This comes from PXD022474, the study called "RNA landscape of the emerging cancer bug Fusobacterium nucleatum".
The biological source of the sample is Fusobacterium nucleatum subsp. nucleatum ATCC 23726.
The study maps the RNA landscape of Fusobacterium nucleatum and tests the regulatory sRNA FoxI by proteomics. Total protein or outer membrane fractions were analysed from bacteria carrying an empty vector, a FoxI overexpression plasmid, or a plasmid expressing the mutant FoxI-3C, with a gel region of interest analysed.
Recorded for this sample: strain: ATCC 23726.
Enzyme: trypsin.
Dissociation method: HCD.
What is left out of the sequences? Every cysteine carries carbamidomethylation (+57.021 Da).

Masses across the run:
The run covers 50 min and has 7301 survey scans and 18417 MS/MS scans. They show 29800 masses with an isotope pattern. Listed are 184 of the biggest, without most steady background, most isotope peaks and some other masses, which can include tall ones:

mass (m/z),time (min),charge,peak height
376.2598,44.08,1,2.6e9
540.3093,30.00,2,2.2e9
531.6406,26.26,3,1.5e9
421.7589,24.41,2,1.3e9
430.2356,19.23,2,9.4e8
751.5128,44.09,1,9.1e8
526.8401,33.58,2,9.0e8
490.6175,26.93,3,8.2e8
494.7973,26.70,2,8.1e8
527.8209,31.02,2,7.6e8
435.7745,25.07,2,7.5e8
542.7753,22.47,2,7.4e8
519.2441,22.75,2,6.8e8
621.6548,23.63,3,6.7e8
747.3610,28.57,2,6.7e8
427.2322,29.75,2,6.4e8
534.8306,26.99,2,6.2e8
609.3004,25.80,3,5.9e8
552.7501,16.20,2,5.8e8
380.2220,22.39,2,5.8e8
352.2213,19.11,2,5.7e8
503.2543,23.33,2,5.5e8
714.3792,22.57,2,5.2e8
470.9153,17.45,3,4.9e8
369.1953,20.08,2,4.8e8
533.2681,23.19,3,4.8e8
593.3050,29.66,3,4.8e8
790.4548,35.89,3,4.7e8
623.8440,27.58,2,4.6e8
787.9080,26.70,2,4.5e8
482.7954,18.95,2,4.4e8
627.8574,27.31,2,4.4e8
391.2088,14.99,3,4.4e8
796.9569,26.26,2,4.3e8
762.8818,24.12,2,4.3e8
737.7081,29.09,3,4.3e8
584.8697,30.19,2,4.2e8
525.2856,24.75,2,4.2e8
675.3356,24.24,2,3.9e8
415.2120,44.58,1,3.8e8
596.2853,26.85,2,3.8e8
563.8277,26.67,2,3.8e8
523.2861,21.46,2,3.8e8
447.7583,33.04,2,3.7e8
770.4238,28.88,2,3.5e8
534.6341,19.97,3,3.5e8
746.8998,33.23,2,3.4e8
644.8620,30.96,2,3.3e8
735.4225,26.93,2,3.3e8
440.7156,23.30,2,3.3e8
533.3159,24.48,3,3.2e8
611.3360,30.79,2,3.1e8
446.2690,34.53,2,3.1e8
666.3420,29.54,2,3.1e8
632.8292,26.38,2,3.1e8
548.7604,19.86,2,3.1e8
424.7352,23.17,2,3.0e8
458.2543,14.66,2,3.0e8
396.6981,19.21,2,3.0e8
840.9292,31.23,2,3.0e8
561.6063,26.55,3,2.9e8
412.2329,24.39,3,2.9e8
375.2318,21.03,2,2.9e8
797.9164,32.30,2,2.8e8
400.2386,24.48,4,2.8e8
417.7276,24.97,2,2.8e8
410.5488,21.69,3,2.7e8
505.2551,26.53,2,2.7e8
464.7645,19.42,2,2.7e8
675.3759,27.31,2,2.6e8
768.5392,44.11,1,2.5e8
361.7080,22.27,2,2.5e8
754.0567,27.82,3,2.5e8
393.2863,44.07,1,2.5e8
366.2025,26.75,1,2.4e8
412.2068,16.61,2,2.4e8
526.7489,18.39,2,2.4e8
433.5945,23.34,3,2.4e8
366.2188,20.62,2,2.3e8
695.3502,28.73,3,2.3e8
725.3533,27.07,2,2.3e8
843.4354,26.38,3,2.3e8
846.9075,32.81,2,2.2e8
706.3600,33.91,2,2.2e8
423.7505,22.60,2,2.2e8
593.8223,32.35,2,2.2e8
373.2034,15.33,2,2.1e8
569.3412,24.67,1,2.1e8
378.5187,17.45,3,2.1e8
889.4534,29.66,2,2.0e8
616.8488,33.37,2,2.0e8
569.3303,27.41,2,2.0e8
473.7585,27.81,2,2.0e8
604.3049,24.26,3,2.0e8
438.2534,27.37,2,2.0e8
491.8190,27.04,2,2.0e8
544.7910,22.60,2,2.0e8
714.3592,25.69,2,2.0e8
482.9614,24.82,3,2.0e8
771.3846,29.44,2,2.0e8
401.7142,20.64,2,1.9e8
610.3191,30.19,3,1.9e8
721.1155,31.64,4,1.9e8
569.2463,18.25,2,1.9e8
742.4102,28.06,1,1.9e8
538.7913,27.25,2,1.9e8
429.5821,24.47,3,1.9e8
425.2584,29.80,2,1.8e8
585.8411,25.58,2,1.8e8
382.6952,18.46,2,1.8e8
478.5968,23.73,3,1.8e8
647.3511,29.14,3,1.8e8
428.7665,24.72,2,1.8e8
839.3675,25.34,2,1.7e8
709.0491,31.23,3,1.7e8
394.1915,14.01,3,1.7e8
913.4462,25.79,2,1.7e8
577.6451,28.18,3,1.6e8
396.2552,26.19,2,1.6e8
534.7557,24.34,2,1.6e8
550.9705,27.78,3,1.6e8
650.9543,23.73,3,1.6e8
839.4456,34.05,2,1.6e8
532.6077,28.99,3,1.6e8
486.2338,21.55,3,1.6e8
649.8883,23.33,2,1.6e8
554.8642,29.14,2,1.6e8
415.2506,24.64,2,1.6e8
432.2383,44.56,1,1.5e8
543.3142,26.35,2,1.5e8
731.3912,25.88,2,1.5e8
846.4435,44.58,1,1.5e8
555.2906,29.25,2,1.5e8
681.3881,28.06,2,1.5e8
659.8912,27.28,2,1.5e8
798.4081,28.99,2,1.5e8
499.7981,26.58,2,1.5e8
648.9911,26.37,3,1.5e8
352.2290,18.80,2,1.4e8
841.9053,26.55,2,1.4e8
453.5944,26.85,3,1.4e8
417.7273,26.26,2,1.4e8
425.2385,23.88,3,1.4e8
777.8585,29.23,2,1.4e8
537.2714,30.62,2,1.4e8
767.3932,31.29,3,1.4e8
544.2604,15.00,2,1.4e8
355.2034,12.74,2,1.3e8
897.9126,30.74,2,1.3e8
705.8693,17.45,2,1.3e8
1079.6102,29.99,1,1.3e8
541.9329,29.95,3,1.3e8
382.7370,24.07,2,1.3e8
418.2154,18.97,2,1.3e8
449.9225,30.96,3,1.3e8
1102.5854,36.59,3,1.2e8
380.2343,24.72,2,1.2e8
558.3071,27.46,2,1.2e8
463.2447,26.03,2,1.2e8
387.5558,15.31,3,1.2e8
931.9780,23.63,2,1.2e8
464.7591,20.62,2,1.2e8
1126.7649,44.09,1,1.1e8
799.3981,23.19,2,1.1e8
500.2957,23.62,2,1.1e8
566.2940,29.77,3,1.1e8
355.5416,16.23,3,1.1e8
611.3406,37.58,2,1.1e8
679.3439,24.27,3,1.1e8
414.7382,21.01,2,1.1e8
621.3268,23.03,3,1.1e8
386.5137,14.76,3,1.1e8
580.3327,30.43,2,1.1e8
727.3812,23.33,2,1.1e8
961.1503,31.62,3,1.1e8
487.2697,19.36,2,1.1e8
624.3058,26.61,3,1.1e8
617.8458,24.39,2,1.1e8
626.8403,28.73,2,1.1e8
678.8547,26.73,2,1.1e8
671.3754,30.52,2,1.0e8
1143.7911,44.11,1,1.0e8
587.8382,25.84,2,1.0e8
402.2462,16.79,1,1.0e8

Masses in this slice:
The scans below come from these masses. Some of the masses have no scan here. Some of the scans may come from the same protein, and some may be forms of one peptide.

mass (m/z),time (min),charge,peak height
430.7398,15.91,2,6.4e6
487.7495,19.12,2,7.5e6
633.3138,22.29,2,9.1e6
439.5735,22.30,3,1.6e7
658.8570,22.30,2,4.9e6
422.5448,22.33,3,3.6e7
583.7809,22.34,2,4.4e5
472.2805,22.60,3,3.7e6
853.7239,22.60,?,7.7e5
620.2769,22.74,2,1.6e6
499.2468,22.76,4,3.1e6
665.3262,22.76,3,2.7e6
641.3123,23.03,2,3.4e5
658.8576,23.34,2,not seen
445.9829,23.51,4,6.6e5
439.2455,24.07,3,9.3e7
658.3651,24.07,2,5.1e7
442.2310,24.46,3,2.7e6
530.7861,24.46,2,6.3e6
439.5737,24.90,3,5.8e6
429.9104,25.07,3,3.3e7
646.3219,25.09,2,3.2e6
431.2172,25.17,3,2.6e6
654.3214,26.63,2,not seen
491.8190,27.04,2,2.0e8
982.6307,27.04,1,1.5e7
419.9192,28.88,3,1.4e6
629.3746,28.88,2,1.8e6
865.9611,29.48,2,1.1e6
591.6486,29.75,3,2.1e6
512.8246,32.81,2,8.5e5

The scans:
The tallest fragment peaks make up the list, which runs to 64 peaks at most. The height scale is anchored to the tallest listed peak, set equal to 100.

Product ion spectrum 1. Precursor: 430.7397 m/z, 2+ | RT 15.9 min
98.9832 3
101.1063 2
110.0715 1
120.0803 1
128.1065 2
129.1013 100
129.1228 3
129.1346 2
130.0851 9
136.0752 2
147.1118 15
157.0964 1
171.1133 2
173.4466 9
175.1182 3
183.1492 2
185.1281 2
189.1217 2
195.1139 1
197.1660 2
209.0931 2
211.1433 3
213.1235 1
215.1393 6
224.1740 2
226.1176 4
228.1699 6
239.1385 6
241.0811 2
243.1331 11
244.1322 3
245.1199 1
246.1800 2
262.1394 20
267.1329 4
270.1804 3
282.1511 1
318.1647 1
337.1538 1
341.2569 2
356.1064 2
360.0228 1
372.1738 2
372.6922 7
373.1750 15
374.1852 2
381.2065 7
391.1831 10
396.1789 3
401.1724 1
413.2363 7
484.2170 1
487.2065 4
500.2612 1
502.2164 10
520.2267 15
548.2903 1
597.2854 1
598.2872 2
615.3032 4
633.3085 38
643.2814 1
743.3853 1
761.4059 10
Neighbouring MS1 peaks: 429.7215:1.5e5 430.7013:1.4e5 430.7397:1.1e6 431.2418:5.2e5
Explained peaks: 147.1118 [y1 +K], 262.1394 [y2 +D], 391.1831 [y3 +E], 520.2267 [y4 +E], 633.3085 [y5 +I], 761.4059 [y6 +K], 381.2065 [y6^2], 228.1699 [b2 +VK], 341.2569 [b3 +I], 129.1013 [y1-H2O], 130.0851 [y1-NH3], 244.1322 [y2-H2O], 373.1750 [y3-H2O], 502.2164 [y4-H2O], 615.3032 [y5-H2O], 743.3853 [y6-H2O], 372.6922 [y6-NH3^2], 211.1433 [b2-NH3], 215.1393 [int. IE-CO], 243.1331 [int. IE], 487.2065 [int. IEED], 101.1063 [K immonium]
Best match: VKIEEDK
Posterior probability: 0.99

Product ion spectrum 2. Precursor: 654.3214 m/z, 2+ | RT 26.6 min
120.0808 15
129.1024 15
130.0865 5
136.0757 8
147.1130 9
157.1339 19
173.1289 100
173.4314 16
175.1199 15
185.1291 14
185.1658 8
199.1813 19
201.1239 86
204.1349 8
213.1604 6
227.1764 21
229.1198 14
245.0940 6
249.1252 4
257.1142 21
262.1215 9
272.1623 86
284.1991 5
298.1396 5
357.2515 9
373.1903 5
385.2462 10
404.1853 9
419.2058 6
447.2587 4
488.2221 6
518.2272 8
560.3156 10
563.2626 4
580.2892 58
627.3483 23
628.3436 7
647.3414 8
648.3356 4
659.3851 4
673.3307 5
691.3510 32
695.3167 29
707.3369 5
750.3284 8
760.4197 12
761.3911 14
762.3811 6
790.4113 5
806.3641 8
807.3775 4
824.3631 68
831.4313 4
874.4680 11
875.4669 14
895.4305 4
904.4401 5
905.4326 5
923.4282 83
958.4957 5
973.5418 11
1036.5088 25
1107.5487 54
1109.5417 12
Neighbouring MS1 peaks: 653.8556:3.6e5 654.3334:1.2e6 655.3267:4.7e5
Explained peaks: 147.1130 [y1 +K], 204.1349 [y2 +G], 447.2587 [y4 +KD], 691.3510 [y6 +PM(ox)], 790.4113 [y7 +V], 257.1142 [b2 +(ac)-VD], 404.1853 [b3 +F], 518.2272 [b4 +N], 129.1024 [y1-H2O], 130.0865 [y1-NH3], 627.3483 [y6-CH4SO], 673.3307 [y6-H2O], 229.1198 [a2], 120.0808 [F immonium]
Best match: (ac)-VDFNVPM(ox)KDGK
Posterior probability: 0.35

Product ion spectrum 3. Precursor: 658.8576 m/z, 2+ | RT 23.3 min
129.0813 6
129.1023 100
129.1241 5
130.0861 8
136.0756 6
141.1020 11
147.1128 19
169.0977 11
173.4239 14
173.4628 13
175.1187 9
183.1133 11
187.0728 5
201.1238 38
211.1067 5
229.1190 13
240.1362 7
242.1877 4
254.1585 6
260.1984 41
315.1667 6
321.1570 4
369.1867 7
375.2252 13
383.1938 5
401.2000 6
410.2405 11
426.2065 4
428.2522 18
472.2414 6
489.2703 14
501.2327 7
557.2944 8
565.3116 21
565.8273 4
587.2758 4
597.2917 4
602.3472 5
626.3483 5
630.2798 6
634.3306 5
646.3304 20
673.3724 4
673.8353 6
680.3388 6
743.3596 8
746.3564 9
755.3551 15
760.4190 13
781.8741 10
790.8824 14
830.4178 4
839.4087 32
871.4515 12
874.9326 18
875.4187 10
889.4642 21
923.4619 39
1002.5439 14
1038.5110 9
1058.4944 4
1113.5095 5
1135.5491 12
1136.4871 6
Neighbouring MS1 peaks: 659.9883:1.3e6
Explained peaks: 147.1128 [y1 +K], 260.1984 [y2 +L], 375.2252 [y3 +N(deam)], 489.2703 [y4 +N], 602.3472 [y5 +I], 760.4190 [y7 +SA], 889.4642 [y8 +E], 1002.5439 [y9 +L], 565.8273 [y10^2 +K], 187.0728 [b2 +GE], 315.1667 [b3 +K], 428.2522 [b4 +L], 557.2944 [b5 +E], 129.1023 [y1-H2O], 130.0861 [y1-NH3], 242.1877 [y2-H2O], 472.2414 [y4-NH3], 871.4515 [y8-H2O], 410.2405 [b4-H2O]
Best match: GEKLESAINN(deam)LK
Posterior probability: 0.99

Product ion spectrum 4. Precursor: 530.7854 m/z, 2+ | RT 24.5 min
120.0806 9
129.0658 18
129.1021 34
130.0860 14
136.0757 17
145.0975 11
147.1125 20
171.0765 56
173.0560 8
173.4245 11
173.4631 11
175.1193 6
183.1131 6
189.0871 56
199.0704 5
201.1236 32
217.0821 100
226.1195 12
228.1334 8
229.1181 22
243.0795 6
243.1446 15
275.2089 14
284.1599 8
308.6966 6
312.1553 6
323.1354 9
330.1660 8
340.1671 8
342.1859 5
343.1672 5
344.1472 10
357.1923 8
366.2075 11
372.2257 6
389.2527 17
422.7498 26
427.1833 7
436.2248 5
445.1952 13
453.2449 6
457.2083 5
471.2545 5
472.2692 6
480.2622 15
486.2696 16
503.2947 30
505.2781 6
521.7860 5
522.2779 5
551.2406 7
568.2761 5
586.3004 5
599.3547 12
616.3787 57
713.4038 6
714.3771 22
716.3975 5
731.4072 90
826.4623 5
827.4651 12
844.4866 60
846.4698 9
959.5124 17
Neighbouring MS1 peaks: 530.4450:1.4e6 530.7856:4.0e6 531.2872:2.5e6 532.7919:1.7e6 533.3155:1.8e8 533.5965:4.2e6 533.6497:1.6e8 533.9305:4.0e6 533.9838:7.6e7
Explained peaks: 147.1125 [y1 +K], 275.2089 [y2 +K], 389.2527 [y3 +N], 503.2947 [y4 +N], 616.3787 [y5 +L], 308.6966 [y5^2], 731.4072 [y6 +D], 366.2075 [y6^2], 844.4866 [y7 +L], 422.7498 [y7^2], 959.5124 [y8 +D], 480.2622 [y8^2], 217.0821 [b2 +TD], 330.1660 [b3 +L], 445.1952 [b4 +D], 129.1021 [y1-H2O], 130.0860 [y1-NH3], 372.2257 [y3-NH3], 486.2696 [y4-NH3], 599.3547 [y5-NH3], 713.4038 [y6-H2O], 714.3771 [y6-NH3], 827.4651 [y7-NH3], 471.2545 [y8-H2O^2], 199.0704 [b2-H2O], 312.1553 [b3-H2O], 427.1833 [b4-H2O], 189.0871 [a2], 521.7860 [precursor-H2O^2], 522.2779 [precursor-NH3^2], 201.1236 [int. DL-CO], 228.1334 [int. LN], 229.1181 [int. DL], 243.1446 [int. NK], 344.1472 [int. DLD], 457.2083 [int. DLNN]
Best match: TDLDLNNKK
Posterior probability: 0.99

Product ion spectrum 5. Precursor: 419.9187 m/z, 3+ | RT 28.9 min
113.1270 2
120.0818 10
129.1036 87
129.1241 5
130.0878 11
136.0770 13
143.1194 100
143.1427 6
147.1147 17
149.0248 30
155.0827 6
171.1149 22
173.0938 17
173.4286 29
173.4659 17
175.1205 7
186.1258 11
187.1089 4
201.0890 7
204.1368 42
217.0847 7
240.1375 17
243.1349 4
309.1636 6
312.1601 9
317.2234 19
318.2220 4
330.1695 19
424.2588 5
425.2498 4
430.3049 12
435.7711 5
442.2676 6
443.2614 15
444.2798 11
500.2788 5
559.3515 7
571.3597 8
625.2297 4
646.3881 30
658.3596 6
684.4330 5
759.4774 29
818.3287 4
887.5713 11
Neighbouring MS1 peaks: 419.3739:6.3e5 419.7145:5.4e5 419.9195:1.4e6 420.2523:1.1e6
Explained peaks: 147.1147 [y1 +K], 204.1368 [y2 +G], 317.2234 [y3 +L], 430.3049 [y4 +L], 559.3515 [y5 +E], 646.3881 [y6 +S], 759.4774 [y7 +L], 887.5713 [y8 +K], 444.2798 [y8^2], 171.1149 [b2 +AV], 129.1036 [y1-H2O], 130.0878 [y1-NH3], 186.1258 [y2-H2O], 187.1089 [y2-NH3], 435.7711 [y8-NH3^2], 143.1194 [a2], 173.0938 [int. AE-CO], 201.0890 [int. AE], 217.0847 [int. SE], 243.1349 [int. EL], 312.1601 [int. LSE-H2O], 330.1695 [int. LSE]
Best match: AVAEKLSELLGK
Posterior probability: 0.99

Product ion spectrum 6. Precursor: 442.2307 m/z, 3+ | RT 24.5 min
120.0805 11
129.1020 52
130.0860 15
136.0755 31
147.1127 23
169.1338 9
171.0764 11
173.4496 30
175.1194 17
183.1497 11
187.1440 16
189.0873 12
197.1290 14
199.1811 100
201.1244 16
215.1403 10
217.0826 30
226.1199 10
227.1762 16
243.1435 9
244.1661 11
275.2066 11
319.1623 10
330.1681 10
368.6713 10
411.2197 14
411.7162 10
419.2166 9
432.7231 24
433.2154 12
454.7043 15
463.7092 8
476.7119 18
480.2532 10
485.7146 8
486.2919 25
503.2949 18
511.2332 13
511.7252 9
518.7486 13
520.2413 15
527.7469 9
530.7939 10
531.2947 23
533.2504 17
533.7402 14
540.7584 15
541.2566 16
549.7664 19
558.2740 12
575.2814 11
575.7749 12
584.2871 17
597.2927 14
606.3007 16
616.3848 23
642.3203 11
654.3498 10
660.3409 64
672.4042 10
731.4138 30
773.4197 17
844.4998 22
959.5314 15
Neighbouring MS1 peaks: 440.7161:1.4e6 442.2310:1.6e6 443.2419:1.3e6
Explained peaks: -
Best match: no confident match

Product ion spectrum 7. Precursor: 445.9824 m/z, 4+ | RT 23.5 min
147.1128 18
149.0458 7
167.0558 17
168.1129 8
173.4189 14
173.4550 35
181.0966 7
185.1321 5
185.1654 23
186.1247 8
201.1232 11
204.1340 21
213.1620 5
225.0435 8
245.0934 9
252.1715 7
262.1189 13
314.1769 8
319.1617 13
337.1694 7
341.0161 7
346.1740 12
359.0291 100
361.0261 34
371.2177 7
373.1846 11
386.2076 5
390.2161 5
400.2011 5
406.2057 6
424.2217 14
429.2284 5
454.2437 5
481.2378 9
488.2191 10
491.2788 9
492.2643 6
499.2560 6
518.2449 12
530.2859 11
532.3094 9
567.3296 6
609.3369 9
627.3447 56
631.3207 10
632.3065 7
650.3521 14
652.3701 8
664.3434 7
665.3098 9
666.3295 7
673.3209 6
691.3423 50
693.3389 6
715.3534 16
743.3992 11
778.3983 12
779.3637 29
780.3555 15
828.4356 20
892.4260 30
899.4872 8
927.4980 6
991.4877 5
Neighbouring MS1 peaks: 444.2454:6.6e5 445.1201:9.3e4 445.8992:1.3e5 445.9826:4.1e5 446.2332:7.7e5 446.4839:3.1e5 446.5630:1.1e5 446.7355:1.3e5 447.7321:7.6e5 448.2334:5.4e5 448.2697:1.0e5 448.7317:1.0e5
Explained peaks: 147.1128 [y1 +K], 204.1340 [y2 +G], 319.1617 [y3 +D], 691.3423 [y6 +PM(ox)K], 346.1740 [y6^2], 213.1620 [b2 +VL], 991.4877 [b8], 186.1247 [y2-H2O], 627.3447 [y6-CH4SO], 314.1769 [y6-CH4SO^2], 337.1694 [y6-H2O^2], 927.4980 [b8-CH4SO], 185.1654 [a2]
Best match: VLM(ox)RVDFNVPM(ox)KDGK
Posterior probability: 0.90

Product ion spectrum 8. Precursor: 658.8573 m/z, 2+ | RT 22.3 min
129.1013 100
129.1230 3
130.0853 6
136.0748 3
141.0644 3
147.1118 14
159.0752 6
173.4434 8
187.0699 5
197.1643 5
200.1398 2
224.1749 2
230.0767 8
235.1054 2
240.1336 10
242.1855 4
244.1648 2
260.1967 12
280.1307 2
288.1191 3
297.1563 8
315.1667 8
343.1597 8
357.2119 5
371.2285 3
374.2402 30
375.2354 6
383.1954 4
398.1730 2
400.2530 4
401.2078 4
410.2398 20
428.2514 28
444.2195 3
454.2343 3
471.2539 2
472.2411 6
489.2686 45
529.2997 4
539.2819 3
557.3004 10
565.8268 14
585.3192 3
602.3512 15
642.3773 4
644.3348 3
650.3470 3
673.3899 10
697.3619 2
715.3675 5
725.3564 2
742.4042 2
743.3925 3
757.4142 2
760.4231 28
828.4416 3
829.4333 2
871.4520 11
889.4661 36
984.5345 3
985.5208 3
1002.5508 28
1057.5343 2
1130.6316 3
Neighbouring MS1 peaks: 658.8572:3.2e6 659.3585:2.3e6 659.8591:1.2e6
The same precursor as scan 3. A modification may sit on another residue here, which would move the fragments between the two sites. Shared peaks include that scan's y1, y2, y4, y5, y7, y8, y9 and y10^2.
Explained peaks: 147.1118 [y1 +K], 260.1967 [y2 +L], 374.2402 [y3 +N], 489.2686 [y4 +N(deam)], 602.3512 [y5 +I], 673.3899 [y6 +A], 760.4231 [y7 +S], 889.4661 [y8 +E], 1002.5508 [y9 +L], 1130.6316 [y10 +K], 565.8268 [y10^2], 187.0699 [b2 +GE], 315.1667 [b3 +K], 428.2514 [b4 +L], 557.3004 [b5 +E], 644.3348 [b6 +S], 715.3675 [b7 +A], 828.4416 [b8 +I], 472.2411 [b9^2 +N(deam)], 129.1013 [y1-H2O], 130.0853 [y1-NH3], 242.1855 [y2-H2O], 357.2119 [y3-NH3], 471.2539 [y4-H2O], 585.3192 [y5-NH3], 742.4042 [y7-H2O], 743.3925 [y7-NH3], 871.4520 [y8-H2O], 984.5345 [y9-H2O], 985.5208 [y9-NH3], 297.1563 [b3-H2O], 410.2398 [b4-H2O], 539.2819 [b5-H2O], 697.3619 [b7-H2O], 159.0752 [a2], 529.2997 [a5], 650.3470 [precursor-NH3^2], 230.0767 [int. N(deam)N], 288.1191 [int. ESA], 343.1597 [int. IN(deam)N], 371.2285 [int. EKL]
Best match: GEKLESAIN(deam)NLK
Posterior probability: 0.85
Lower-ranked matches: GEKLESAINN(deam)LK 0.15
Too few site-determining ions to place the modification firmly.

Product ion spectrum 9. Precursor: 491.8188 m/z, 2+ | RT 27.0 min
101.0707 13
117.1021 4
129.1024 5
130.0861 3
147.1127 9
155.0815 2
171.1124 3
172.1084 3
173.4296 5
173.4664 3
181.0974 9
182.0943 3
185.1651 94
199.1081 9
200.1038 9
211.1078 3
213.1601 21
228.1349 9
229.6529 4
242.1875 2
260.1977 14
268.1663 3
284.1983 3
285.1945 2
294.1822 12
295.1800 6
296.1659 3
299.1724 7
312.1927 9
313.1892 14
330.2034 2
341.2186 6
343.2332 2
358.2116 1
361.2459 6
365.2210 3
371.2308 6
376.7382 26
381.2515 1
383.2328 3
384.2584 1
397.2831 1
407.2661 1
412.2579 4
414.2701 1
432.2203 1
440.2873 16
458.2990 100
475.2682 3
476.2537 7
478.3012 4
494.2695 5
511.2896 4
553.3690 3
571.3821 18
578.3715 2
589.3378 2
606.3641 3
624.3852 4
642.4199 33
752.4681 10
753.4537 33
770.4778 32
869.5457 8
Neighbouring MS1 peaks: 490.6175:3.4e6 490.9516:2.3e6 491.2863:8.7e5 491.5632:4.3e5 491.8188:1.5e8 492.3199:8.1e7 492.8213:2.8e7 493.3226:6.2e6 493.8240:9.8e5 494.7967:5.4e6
Explained peaks: 147.1127 [y1 +K], 260.1977 [y2 +I], 361.2459 [y3 +T], 458.2990 [y4 +P], 229.6529 [y4^2], 571.3821 [y5 +L], 642.4199 [y6 +A], 770.4778 [y7 +Q], 869.5457 [y8 +V], 213.1601 [b2 +IV], 341.2186 [b3 +Q], 412.2579 [b4 +A], 129.1024 [y1-H2O], 130.0861 [y1-NH3], 242.1875 [y2-H2O], 343.2332 [y3-H2O], 440.2873 [y4-H2O], 553.3690 [y5-H2O], 752.4681 [y7-H2O], 753.4537 [y7-NH3], 376.7382 [y7-H2O^2], 185.1651 [a2], 384.2584 [a4], 171.1124 [int. PT-CO], 172.1084 [int. QA-CO], 181.0974 [int. PT-H2O], 199.1081 [int. PT], 200.1038 [int. QA], 228.1349 [int. VQ], 294.1822 [int. LPT-H2O], 299.1724 [int. VQA], 312.1927 [int. LPT], 313.1892 [int. QAL], 383.2328 [int. ALPT], 101.0707 [Q immonium]
Best match: IVQALPTIK
Posterior probability: 0.99

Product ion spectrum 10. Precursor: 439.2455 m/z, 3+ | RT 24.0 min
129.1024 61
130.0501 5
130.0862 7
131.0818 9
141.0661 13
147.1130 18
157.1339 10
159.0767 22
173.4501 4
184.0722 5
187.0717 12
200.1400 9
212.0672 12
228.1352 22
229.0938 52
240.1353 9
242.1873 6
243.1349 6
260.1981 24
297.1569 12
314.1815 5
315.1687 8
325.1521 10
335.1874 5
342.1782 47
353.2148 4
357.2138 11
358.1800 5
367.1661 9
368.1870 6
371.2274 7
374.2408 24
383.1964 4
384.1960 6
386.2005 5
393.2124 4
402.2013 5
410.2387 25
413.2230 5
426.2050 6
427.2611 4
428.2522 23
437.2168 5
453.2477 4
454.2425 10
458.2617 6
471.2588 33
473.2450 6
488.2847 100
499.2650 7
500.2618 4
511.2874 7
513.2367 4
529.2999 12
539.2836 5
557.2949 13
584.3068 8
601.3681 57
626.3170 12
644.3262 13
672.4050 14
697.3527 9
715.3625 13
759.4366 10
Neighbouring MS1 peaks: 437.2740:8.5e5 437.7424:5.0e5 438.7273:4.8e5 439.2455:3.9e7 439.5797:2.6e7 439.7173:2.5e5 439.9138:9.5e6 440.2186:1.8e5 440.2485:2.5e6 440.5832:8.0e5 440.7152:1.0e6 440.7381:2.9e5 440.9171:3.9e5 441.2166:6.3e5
Relative to scan 8, this peptide measures about 0.99 Da lighter. The peaks in common include scan 8's b3, b4, b5, b6, b7, y1, y2 and y3. Moved by the same mass: that scan's y4 to 488.2847, y5 to 601.3681, y6 to 672.4050, y7 to 759.4366.
Explained peaks: 147.1130 [y1 +K], 260.1981 [y2 +L], 374.2408 [y3 +N], 488.2847 [y4 +N], 601.3681 [y5 +I], 672.4050 [y6 +A], 759.4366 [y7 +S], 187.0717 [b2 +GE], 315.1687 [b3 +K], 428.2522 [b4 +L], 557.2949 [b5 +E], 644.3262 [b6 +S], 715.3625 [b7 +A], 129.1024 [y1-H2O], 130.0862 [y1-NH3], 242.1873 [y2-H2O], 357.2138 [y3-NH3], 471.2588 [y4-NH3], 297.1569 [b3-H2O], 410.2387 [b4-H2O], 539.2836 [b5-H2O], 626.3170 [b6-H2O], 697.3527 [b7-H2O], 159.0767 [a2], 529.2999 [a5], 200.1400 [int. IN-CO], 228.1352 [int. IN], 229.0938 [int. NN], 243.1349 [int. LE], 342.1782 [int. INN], 371.2274 [int. EKL], 458.2617 [int. KLES]
Best match: GEKLESAINNLK
Posterior probability: 0.99

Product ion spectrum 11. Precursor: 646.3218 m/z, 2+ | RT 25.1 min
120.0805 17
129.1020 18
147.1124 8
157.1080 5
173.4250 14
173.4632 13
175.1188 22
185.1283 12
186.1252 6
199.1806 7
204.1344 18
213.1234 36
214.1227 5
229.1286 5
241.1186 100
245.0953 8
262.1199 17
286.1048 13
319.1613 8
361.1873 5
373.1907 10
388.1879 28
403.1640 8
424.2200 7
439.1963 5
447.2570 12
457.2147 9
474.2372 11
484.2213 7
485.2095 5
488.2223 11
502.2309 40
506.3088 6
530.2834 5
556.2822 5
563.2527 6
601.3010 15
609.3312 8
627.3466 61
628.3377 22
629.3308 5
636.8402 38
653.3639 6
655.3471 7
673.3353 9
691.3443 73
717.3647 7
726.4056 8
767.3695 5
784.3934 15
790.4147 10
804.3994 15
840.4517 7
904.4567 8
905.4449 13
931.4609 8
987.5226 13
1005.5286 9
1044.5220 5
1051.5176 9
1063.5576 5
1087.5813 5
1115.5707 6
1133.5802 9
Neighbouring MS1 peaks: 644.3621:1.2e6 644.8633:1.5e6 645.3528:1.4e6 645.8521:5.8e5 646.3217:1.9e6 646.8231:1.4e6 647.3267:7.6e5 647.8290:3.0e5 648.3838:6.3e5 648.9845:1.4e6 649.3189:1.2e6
Relative to scan 7, the neutral mass is about 489.27 Da lighter. Recurring here: scan 7's y1, y2, y3 and y6.
Explained peaks: 147.1124 [y1 +K], 204.1344 [y2 +G], 319.1613 [y3 +D], 447.2570 [y4 +K], 691.3443 [y6 +PM(ox)], 790.4147 [y7 +V], 904.4567 [y8 +N], 1051.5176 [y9 +F], 241.1186 [b2 +(+26)-VD], 388.1879 [b3 +F], 502.2309 [b4 +N], 601.3010 [b5 +V], 129.1020 [y1-H2O], 186.1252 [y2-H2O], 627.3466 [y6-CH4SO], 673.3353 [y6-H2O], 987.5226 [y9-CH4SO], 484.2213 [b4-H2O], 213.1234 [a2], 474.2372 [a4], 245.0953 [int. PM(ox)], 262.1199 [int. FN], 361.1873 [int. FNV], 373.1907 [int. PM(ox)K], 120.0805 [F immonium]
Best match: (+26)-VDFNVPM(ox)KDGK
Posterior probability: 0.85

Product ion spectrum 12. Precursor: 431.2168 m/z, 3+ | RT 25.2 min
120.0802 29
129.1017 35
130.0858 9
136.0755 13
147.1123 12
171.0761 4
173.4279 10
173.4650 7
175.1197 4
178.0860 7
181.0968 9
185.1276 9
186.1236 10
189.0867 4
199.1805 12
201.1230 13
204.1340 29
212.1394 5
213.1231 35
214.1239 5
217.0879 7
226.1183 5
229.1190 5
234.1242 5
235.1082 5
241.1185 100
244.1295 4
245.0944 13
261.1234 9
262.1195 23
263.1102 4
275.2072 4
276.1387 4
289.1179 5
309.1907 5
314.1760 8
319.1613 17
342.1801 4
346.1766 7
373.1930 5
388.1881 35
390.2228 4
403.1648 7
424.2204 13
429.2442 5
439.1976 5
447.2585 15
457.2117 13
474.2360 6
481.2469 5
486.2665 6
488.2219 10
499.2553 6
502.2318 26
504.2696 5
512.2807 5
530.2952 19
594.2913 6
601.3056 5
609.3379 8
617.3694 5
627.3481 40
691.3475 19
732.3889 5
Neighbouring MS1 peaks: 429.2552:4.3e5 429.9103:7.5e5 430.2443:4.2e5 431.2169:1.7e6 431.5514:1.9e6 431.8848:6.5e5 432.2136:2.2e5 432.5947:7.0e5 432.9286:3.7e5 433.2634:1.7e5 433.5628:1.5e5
Same neutral mass as scan 11, at another charge and at about the same time. The peaks in common include scan 11's b3, b4, b5, y1, y2, y3, y4 and y6.
Explained peaks: 147.1123 [y1 +K], 204.1340 [y2 +G], 319.1613 [y3 +D], 447.2585 [y4 +K], 594.2913 [y5 +M(ox)], 691.3475 [y6 +P], 346.1766 [y6^2], 241.1185 [b2 +(+26)-VD], 388.1881 [b3 +F], 502.2318 [b4 +N], 601.3056 [b5 +V], 129.1017 [y1-H2O], 130.0858 [y1-NH3], 186.1236 [y2-H2O], 429.2442 [y4-H2O], 530.2952 [y5-CH4SO], 627.3481 [y6-CH4SO], 314.1760 [y6-CH4SO^2], 213.1231 [a2], 474.2360 [a4], 234.1242 [int. FN-CO], 244.1295 [int. KD], 245.0944 [int. PM(ox)], 262.1195 [int. FN], 276.1387 [int. M(ox)K], 373.1930 [int. PM(ox)K], 488.2219 [int. PM(ox)KD], 120.0802 [F immonium], 214.1239 [a2 13C]
Best match: (+26)-VDFNVPM(ox)KDGK
Posterior probability: 0.90

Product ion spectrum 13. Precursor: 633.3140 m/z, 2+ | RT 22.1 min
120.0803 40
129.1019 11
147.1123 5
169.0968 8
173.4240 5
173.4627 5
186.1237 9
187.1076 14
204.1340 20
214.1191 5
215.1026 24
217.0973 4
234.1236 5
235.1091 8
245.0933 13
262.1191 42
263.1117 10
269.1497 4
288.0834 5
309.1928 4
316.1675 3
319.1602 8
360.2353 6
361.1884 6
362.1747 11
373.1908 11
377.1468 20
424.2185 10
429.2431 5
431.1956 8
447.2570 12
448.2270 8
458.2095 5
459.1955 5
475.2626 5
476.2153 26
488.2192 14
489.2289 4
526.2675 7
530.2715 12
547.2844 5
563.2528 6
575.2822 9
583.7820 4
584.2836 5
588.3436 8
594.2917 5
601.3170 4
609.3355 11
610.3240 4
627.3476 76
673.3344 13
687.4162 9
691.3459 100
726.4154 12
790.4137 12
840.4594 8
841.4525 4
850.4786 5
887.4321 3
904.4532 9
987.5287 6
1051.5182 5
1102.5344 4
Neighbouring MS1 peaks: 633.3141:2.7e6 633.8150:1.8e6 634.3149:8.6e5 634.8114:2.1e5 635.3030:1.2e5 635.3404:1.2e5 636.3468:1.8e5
Relative to scan 12, this peptide measures about 26.02 Da lighter. Recurring here: scan 12's y1, y2, y3, y4, y5 and y6. Shifted by that mass: that scan's b2 to 215.1026, b3 to 362.1747, b4 to 476.2153, b5 to 575.2822.
Explained peaks: 147.1123 [y1 +K], 204.1340 [y2 +G], 319.1602 [y3 +D], 447.2570 [y4 +K], 594.2917 [y5 +M(ox)], 691.3459 [y6 +P], 790.4137 [y7 +V], 904.4532 [y8 +N], 1051.5182 [y9 +F], 526.2675 [y9^2], 583.7820 [y10^2 +D], 215.1026 [b2 +VD], 362.1747 [b3 +F], 476.2153 [b4 +N], 575.2822 [b5 +V], 129.1019 [y1-H2O], 186.1237 [y2-H2O], 429.2431 [y4-H2O], 627.3476 [y6-CH4SO], 673.3344 [y6-H2O], 726.4154 [y7-CH4SO], 840.4594 [y8-CH4SO], 887.4321 [y8-NH3], 987.5287 [y9-CH4SO], 458.2095 [b4-H2O], 459.1955 [b4-NH3], 187.1076 [a2], 547.2844 [a5], 601.3170 [precursor-CH4SO^2], 214.1191 [int. NV], 234.1236 [int. FN-CO], 245.0933 [int. PM(ox)], 262.1191 [int. FN], 361.1884 [int. FNV], 373.1908 [int. PM(ox)K], 377.1468 [int. DFN], 488.2192 [int. PM(ox)KD], 120.0803 [F immonium], 584.2836 [y10^2 13C]
Best match: VDFNVPM(ox)KDGK
Posterior probability: 0.99

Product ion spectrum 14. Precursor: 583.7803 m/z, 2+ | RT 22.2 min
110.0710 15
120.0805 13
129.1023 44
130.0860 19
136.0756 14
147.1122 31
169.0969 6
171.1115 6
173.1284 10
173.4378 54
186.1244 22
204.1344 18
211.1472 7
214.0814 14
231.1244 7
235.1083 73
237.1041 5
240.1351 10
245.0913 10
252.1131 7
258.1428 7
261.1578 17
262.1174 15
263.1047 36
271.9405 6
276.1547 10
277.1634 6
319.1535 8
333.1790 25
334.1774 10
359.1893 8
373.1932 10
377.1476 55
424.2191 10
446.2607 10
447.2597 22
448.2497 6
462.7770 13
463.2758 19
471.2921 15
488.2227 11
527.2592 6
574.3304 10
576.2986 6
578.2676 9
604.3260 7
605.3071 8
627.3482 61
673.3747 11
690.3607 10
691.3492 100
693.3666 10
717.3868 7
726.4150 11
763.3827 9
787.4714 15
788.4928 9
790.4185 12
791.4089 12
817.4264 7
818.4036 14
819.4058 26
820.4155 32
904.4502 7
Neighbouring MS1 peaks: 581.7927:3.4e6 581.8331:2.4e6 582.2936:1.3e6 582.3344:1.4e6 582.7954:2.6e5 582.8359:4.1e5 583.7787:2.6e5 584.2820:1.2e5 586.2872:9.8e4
Relative to scan 13, the neutral mass is about 99.07 Da lighter. Recurring here: that scan's y1, y2, y4, y6 and y7. Moved by the same mass: that scan's b3 to 263.1047 (b2 here), b4 to 377.1476 (b3 here).
Explained peaks: 147.1122 [y1 +K], 204.1344 [y2 +G], 447.2597 [y4 +KD], 691.3492 [y6 +PM(ox)], 790.4185 [y7 +V], 263.1047 [b2 +DF], 377.1476 [b3 +N], 129.1023 [y1-H2O], 130.0860 [y1-NH3], 186.1244 [y2-H2O], 627.3482 [y6-CH4SO], 726.4150 [y7-CH4SO], 245.0913 [b2-H2O], 235.1083 [a2], 373.1932 [int. PM(ox)K], 488.2227 [int. PM(ox)KD], 120.0805 [F immonium]
Best match: DFNVPM(ox)KDGK
Posterior probability: 0.95

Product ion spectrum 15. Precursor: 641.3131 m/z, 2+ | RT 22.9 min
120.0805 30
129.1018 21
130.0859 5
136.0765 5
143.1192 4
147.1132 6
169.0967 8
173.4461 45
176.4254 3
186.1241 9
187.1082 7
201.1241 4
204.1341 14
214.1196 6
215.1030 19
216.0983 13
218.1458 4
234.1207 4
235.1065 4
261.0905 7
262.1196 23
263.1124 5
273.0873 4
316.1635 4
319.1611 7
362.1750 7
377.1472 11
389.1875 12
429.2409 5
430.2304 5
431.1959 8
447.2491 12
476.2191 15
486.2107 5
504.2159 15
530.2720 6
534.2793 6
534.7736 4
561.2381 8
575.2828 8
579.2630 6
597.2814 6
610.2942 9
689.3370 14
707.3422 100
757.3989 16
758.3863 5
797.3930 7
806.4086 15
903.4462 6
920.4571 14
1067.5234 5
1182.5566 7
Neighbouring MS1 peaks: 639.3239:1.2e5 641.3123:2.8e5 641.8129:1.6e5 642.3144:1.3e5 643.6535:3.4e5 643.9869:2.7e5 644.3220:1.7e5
Relative to scan 13, this peptide measures about 16.00 Da heavier. Recurring here: scan 13's b2, b3, b4, b5, y1, y2, y3 and y4. Moved by the same mass: scan 13's y5 to 610.2942, y6 to 707.3422, y7 to 806.4086, y8 to 920.4571, y9 to 1067.5234.
Explained peaks: 147.1132 [y1 +K], 204.1341 [y2 +G], 319.1611 [y3 +D], 447.2491 [y4 +K], 610.2942 [y5 +M(diox)], 707.3422 [y6 +P], 806.4086 [y7 +V], 920.4571 [y8 +N], 1067.5234 [y9 +F], 1182.5566 [y10 +D], 215.1030 [b2 +VD], 362.1750 [b3 +F], 476.2191 [b4 +N], 575.2828 [b5 +V], 129.1018 [y1-H2O], 130.0859 [y1-NH3], 186.1241 [y2-H2O], 429.2409 [y4-H2O], 430.2304 [y4-NH3], 689.3370 [y6-H2O], 187.1082 [a2], 214.1196 [int. NV], 261.0905 [int. PM(diox)], 262.1196 [int. FN], 377.1472 [int. DFN], 389.1875 [int. PM(diox)K], 504.2159 [int. PM(diox)KD], 561.2381 [int. PM(diox)KDG], 120.0805 [F immonium]
Best match: VDFNVPM(diox)KDGK
Posterior probability: 0.90

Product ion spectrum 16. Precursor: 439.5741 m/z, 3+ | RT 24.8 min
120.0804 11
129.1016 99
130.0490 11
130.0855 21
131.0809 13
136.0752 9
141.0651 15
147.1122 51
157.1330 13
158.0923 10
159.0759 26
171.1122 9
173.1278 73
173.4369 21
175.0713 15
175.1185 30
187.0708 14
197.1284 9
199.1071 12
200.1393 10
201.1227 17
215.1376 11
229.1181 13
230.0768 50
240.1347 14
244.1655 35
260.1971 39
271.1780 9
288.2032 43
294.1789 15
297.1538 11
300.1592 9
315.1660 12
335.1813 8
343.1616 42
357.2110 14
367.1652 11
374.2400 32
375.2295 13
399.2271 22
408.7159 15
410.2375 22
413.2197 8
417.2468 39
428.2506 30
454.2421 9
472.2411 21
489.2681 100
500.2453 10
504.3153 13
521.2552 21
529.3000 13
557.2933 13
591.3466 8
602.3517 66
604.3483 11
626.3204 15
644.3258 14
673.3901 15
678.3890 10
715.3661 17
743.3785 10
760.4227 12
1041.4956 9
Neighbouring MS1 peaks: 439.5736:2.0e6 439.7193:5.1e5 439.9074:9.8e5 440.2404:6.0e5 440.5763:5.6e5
The same neutral mass as scan 3, in a different charge state. Shared peaks include that scan's b4, b5, y1, y2, y3, y4, y5 and y7.
Explained peaks: 147.1122 [y1 +K], 260.1971 [y2 +L], 375.2295 [y3 +N(deam)], 489.2681 [y4 +N], 602.3517 [y5 +I], 673.3901 [y6 +A], 760.4227 [y7 +S], 187.0708 [b2 +GE], 315.1660 [b3 +K], 428.2506 [b4 +L], 557.2933 [b5 +E], 644.3258 [b6 +S], 715.3661 [b7 +A], 129.1016 [y1-H2O], 130.0855 [y1-NH3], 357.2110 [y3-H2O], 472.2411 [y4-NH3], 297.1538 [b3-H2O], 410.2375 [b4-H2O], 626.3204 [b6-H2O], 159.0759 [a2], 529.3000 [a5], 343.1616 [int. INN(deam)]
Best match: GEKLESAINN(deam)LK
Posterior probability: 0.70
Lower-ranked matches: GEKLESAIN(deam)NLK 0.30
Too few site-determining ions to place the modification firmly.

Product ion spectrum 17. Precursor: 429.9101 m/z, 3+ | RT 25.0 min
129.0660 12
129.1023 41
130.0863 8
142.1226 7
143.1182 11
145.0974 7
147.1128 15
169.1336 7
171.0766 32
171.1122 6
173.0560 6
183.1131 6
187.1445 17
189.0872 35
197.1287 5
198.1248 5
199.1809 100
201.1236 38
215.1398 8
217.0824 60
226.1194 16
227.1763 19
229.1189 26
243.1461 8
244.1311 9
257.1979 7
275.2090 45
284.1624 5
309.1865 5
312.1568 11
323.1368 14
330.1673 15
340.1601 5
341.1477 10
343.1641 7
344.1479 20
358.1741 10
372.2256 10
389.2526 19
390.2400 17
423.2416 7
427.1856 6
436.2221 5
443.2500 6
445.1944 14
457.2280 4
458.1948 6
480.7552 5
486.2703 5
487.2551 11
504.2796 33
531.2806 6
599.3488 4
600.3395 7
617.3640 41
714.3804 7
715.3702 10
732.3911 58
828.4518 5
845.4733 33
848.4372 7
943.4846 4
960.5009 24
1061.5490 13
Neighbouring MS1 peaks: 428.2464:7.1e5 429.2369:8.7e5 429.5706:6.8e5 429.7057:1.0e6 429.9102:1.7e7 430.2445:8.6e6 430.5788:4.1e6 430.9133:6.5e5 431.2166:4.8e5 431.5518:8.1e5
Explained peaks: 147.1128 [y1 +K], 275.2090 [y2 +K], 390.2400 [y3 +N(deam)], 504.2796 [y4 +N], 617.3640 [y5 +L], 309.1865 [y5^2], 732.3911 [y6 +D], 845.4733 [y7 +L], 423.2416 [y7^2], 960.5009 [y8 +D], 480.7552 [y8^2], 1061.5490 [y9 +T], 531.2806 [y9^2], 227.1763 [b2 +II], 443.2500 [b4 +TD], 129.1023 [y1-H2O], 130.0863 [y1-NH3], 257.1979 [y2-H2O], 372.2256 [y3-H2O], 486.2703 [y4-H2O], 487.2551 [y4-NH3], 244.1311 [y4-NH3^2], 600.3395 [y5-NH3], 714.3804 [y6-H2O], 715.3702 [y6-NH3], 828.4518 [y7-NH3], 943.4846 [y8-NH3], 199.1809 [a2], 187.1445 [int. IT-CO], 189.0872 [int. TD-CO], 197.1287 [int. IT-H2O], 201.1236 [int. DL-CO], 215.1398 [int. IT], 217.0824 [int. TD], 229.1189 [int. DL], 312.1568 [int. ITD-H2O], 330.1673 [int. ITD], 343.1641 [int. DLN], 344.1479 [int. DLD], 358.1741 [int. NN(deam)K], 445.1944 [int. TDLD], 457.2280 [int. DLDL]
Best match: IITDLDLNN(deam)KK
Posterior probability: 0.35
Lower-ranked matches: IITDLDLN(deam)NKK 0.30; LITDLDLN(deam)NKK 0.30

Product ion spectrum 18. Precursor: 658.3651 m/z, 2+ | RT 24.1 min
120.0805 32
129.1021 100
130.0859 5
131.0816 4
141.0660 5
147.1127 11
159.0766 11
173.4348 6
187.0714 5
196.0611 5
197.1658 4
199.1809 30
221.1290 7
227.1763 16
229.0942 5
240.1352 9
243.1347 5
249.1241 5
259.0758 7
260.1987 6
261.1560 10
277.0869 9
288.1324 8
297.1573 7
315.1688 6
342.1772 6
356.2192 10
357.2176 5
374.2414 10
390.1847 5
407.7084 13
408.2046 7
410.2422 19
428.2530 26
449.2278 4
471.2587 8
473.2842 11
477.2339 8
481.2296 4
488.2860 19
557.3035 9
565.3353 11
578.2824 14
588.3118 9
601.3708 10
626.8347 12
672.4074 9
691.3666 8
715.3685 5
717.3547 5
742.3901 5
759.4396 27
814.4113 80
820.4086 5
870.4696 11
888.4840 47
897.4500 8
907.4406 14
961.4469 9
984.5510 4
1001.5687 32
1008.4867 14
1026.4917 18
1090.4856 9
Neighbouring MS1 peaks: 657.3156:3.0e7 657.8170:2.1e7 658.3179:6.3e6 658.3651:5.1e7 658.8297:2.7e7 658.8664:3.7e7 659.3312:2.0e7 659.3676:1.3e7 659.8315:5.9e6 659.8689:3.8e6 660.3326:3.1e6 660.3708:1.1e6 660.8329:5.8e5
The same neutral mass as scan 10, in a different charge state and at about the same time. The peaks in common include that scan's b7, y1, y2, y3, y4, y5, y6 and y7.
Explained peaks: 147.1127 [y1 +K], 260.1987 [y2 +L], 374.2414 [y3 +N], 488.2860 [y4 +N], 601.3708 [y5 +I], 672.4074 [y6 +A], 759.4396 [y7 +S], 888.4840 [y8 +E], 1001.5687 [y9 +L], 565.3353 [y10^2 +K], 187.0714 [b2 +GE], 315.1688 [b3 +K], 428.2530 [b4 +L], 715.3685 [b7 +ESA], 129.1021 [y1-H2O], 130.0859 [y1-NH3], 357.2176 [y3-NH3], 471.2587 [y4-NH3], 870.4696 [y8-H2O], 984.5510 [y9-NH3], 297.1573 [b3-H2O], 410.2422 [b4-H2O], 159.0766 [a2], 342.1772 [int. INN]
Best match: GEKLESAINNLK
Posterior probability: 0.99
Likely co-fragmented peptide: LIEM(ox)PEDLQGR [z=2] - 227.1763 [b2], 356.2192 [b3], 473.2842 [y4], 588.3118 [y5], 717.3547 [y6], 814.4113 [y7], 961.4469 [y8], 1090.4856 [y9]

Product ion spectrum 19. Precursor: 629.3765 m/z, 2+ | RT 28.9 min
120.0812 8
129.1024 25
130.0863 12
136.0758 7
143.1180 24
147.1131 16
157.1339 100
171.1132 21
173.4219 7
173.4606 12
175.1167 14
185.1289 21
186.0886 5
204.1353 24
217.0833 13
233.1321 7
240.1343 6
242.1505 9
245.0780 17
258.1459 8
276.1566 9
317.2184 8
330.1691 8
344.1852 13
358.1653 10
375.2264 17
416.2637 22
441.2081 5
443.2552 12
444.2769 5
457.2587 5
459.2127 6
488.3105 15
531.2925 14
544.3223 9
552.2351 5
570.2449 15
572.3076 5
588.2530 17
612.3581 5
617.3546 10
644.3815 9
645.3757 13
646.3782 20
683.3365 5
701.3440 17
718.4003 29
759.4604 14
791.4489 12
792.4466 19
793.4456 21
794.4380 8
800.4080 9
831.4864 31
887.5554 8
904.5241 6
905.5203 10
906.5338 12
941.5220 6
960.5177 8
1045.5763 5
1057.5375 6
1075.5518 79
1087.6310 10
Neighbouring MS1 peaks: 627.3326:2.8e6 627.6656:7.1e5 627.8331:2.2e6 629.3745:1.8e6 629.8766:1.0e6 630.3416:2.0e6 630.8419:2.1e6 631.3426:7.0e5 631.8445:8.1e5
Same neutral mass as scan 5, at another charge and at about the same time. The peaks in common include that scan's b2, y1, y2, y3, y6, y7, y8 and y8^2.
Explained peaks: 147.1131 [y1 +K], 204.1353 [y2 +G], 317.2184 [y3 +L], 646.3782 [y6 +SEL], 759.4604 [y7 +L], 887.5554 [y8 +K], 444.2769 [y8^2], 1087.6310 [y10 +AE], 544.3223 [y10^2], 171.1132 [b2 +AV], 242.1505 [b3 +A], 941.5220 [b9], 129.1024 [y1-H2O], 130.0863 [y1-NH3], 143.1180 [a2], 330.1691 [int. LSE]
Best match: AVAEKLSELLGK
Posterior probability: 0.99
Likely co-fragmented peptide: AINEITEIVEK [z=2] - 185.1289 [b2], 276.1566 [y2], 375.2264 [y3], 488.3105 [y4], 617.3546 [y5], 718.4003 [y6], 831.4864 [y7]

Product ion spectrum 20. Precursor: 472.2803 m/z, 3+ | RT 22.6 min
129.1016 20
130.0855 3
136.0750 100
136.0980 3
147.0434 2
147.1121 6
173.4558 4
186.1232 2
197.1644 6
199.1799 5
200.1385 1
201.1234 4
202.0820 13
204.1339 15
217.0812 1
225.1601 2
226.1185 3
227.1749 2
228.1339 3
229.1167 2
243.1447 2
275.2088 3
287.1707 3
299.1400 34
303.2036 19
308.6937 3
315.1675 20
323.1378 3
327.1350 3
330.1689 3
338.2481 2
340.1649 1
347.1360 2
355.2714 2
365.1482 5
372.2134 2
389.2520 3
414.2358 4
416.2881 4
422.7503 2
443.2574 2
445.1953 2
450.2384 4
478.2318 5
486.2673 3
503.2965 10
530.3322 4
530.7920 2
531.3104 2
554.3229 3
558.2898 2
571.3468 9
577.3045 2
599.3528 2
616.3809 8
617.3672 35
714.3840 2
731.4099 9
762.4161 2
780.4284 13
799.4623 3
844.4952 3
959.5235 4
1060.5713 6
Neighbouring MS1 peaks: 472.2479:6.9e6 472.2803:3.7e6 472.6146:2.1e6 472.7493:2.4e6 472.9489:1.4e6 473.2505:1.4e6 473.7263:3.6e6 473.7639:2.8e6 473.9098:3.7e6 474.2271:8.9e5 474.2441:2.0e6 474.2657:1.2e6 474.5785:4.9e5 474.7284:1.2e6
Explained peaks: 147.1121 [y1 +K], 275.2088 [y2 +K], 389.2520 [y3 +N], 503.2965 [y4 +N], 616.3809 [y5 +L], 308.6937 [y5^2], 731.4099 [y6 +D], 844.4952 [y7 +L], 422.7503 [y7^2], 959.5235 [y8 +D], 1060.5713 [y9 +T], 530.7920 [y9^2], 355.2714 [b3 +KII], 571.3468 [b5 +TD], 799.4623 [b7 +LD], 129.1016 [y1-H2O], 130.0855 [y1-NH3], 486.2673 [y4-NH3], 599.3528 [y5-NH3], 714.3840 [y6-NH3], 414.2358 [y7-NH3^2], 225.1601 [b2-NH3], 338.2481 [b3-NH3], 554.3229 [b5-NH3], 330.1689 [int. ITD], 445.1953 [int. TDLD]
Best match: KIITDLDLNNKK
Posterior probability: 0.50
Lower-ranked matches: KLITDLDLNNKK 0.50
Leucine and isoleucine cannot be told apart here.

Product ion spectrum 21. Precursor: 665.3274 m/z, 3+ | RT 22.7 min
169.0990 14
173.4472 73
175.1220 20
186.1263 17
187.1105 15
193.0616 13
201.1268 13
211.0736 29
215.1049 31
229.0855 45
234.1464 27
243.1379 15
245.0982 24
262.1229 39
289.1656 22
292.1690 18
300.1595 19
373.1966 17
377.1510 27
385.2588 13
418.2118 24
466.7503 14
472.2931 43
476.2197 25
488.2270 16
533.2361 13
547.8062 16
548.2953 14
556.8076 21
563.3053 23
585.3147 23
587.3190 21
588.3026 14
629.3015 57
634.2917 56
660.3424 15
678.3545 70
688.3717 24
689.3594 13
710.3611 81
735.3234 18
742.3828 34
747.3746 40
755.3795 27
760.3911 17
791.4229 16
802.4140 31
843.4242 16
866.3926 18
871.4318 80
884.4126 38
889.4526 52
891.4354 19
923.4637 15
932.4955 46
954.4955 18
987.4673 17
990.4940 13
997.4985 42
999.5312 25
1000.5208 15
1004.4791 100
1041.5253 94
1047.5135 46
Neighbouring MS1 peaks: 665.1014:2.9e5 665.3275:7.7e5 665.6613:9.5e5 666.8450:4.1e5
Compared with scan 13, the neutral mass is about 728.35 Da heavier. The peaks in common include scan 13's b2 and b4. Moved by the same mass: scan 13's y2 to 932.4955 (y8 here), y3 to 1047.5135 (y9 here).
Explained peaks: 175.1220 [y1 +R], 289.1656 [y2 +N], 418.2118 [y3 +E], 533.2361 [y4 +D], 634.2917 [y5 +T], 747.3746 [y6 +I], 932.4955 [y8 +GK], 466.7503 [y8^2], 1047.5135 [y9 +D], 588.3026 [y10^2 +K], 710.3611 [y12^2 +PM(ox)], 215.1049 [b2 +VD], 476.2197 [b4 +FN], 678.3545 [y12-CH4SO^2], 755.3795 [b7-CH4SO], 187.1105 [a2], 997.4985 [precursor^2], 373.1966 [int. PM(ox)K], 377.1510 [int. DFN], 488.2270 [int. PM(ox)KD]
Best match: VDFNVPM(ox)KDGKITDENR
Posterior probability: 0.99

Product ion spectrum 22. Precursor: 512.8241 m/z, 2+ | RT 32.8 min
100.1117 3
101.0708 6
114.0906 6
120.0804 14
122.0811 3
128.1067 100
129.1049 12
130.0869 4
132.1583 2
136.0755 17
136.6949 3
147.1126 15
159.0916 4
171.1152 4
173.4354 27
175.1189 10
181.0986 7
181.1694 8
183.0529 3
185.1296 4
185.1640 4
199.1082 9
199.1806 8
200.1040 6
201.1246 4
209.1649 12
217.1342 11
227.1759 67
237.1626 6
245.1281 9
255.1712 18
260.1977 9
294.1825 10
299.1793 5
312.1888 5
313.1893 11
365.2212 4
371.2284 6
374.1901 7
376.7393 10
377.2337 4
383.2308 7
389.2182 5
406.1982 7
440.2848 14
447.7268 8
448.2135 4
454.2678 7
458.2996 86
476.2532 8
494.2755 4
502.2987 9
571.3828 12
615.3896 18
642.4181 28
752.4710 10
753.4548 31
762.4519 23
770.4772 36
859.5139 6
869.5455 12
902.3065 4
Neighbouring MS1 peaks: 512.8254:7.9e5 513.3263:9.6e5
Relative to scan 9, the neutral mass is about 42.01 Da heavier. Recurring here: scan 9's y1, y2, y4, y5, y6, y7 and y8. Moved by the same mass: that scan's b2 to 255.1712, b3 to 383.2308, b4 to 454.2678.
Explained peaks: 147.1126 [y1 +K], 260.1977 [y2 +I], 458.2996 [y4 +PT], 571.3828 [y5 +L], 642.4181 [y6 +A], 770.4772 [y7 +Q], 869.5455 [y8 +V], 255.1712 [b2 +(ac)-IV], 383.2308 [b3 +Q], 454.2678 [b4 +A], 130.0869 [y1-NH3], 440.2848 [y4-H2O], 752.4710 [y7-H2O], 753.4548 [y7-NH3], 376.7393 [y7-H2O^2], 377.2337 [y7-NH3^2], 237.1626 [b2-H2O], 365.2212 [b3-H2O], 128.1067 [a1], 227.1759 [a2], 171.1152 [int. PT-CO], 181.0986 [int. PT-H2O], 185.1296 [int. AL], 199.1082 [int. PT], 200.1040 [int. QA], 313.1893 [int. QAL], 101.0708 [Q immonium]
Best match: (ac)-IVQALPTIK
Posterior probability: 0.80

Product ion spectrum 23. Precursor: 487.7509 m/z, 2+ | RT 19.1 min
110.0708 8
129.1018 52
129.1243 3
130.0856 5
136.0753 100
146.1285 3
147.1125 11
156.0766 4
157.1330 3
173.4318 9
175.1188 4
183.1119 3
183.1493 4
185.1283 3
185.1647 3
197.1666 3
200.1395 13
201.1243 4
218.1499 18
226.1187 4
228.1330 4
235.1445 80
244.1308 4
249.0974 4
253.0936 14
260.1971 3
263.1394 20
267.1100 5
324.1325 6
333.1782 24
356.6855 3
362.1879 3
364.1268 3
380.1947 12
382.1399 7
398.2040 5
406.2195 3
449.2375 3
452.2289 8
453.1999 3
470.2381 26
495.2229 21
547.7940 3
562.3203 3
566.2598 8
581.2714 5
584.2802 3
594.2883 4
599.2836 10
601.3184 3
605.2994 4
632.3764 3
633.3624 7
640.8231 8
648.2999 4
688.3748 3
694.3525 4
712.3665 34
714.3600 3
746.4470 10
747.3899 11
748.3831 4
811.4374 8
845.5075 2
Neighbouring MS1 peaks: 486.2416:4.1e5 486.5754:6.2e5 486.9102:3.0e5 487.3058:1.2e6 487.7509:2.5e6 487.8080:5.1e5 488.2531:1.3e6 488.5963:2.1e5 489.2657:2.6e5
Explained peaks: 147.1125 [y1 +K], 218.1499 [y2 +A], 333.1782 [y3 +N(deam)], 470.2381 [y4 +H], 599.2836 [y5 +E], 712.3665 [y6 +L], 356.6855 [y6^2], 811.4374 [y7 +V], 406.2195 [y7^2], 263.1394 [b2 +YV], 129.1018 [y1-H2O], 130.0856 [y1-NH3], 200.1395 [y2-H2O], 201.1243 [y2-NH3], 452.2289 [y4-H2O], 581.2714 [y5-H2O], 694.3525 [y6-H2O], 235.1445 [a2], 249.0974 [int. EH-H2O], 253.0936 [int. HN(deam)], 267.1100 [int. EH], 324.1325 [int. HN(deam)A], 364.1268 [int. EHN(deam)-H2O], 380.1947 [int. LEH], 382.1399 [int. EHN(deam)], 495.2229 [int. LEHN(deam)], 110.0708 [H immonium], 136.0753 [Y immonium]
Best match: YVLEHN(deam)AK
Posterior probability: 0.99

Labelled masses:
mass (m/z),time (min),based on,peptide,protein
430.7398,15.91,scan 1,VKIEEDK,pgk
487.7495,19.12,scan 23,YVLEHN(deam)AK,pgk
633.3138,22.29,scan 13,VDFNVPM(ox)KDGK,pgk
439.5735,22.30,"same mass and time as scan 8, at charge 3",GEKLESAIN(deam)NLK (site uncertain),pgk
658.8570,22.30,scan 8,GEKLESAIN(deam)NLK (site uncertain),pgk
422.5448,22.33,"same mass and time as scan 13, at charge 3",VDFNVPM(ox)KDGK,pgk
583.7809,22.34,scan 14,DFNVPM(ox)KDGK,pgk
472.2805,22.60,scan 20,KIITDLDLNNKK (I or L uncertain),pgk
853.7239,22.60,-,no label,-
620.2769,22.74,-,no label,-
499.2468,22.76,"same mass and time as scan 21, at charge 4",VDFNVPM(ox)KDGKITDENR,pgk
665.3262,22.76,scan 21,VDFNVPM(ox)KDGKITDENR,pgk
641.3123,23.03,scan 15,VDFNVPM(diox)KDGK,pgk
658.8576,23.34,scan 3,GEKLESAINN(deam)LK,pgk
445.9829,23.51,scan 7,VLM(ox)RVDFNVPM(ox)KDGK,pgk
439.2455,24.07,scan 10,GEKLESAINNLK,pgk
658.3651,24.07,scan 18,GEKLESAINNLK,pgk
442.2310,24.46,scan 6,no label,-
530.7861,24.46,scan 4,TDLDLNNKK,pgk
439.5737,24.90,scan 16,GEKLESAINN(deam)LK (site uncertain),pgk
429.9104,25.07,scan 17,IITDLDLNN(deam)KK (site uncertain),pgk
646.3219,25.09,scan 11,(+26)-VDFNVPM(ox)KDGK,pgk
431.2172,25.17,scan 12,(+26)-VDFNVPM(ox)KDGK,pgk
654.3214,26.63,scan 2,(ac)-VDFNVPM(ox)KDGK (only a guess),"pgk, if the peptide is right"
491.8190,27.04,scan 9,IVQALPTIK,pgk
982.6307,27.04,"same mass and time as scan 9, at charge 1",IVQALPTIK,pgk
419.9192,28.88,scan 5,AVAEKLSELLGK,pgk
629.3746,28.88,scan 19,AVAEKLSELLGK,pgk
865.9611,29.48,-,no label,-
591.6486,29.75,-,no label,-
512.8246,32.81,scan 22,(ac)-IVQALPTIK (uncertain),"pgk, if the peptide is right"

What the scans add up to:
- Scans 1, 3, 4, 5, 7, 8, 9, 10, 11, 12, 13, 14, 15, 16, 17, 18, 19, 20, 21 and 23: 12 peptides of Phosphoglycerate kinase (pgk, Q8RFN7). These scans cover residues 3-52, 62-68, 75-86 and 96-107 of its 398 residues. Scans 2 and 22 may belong here too.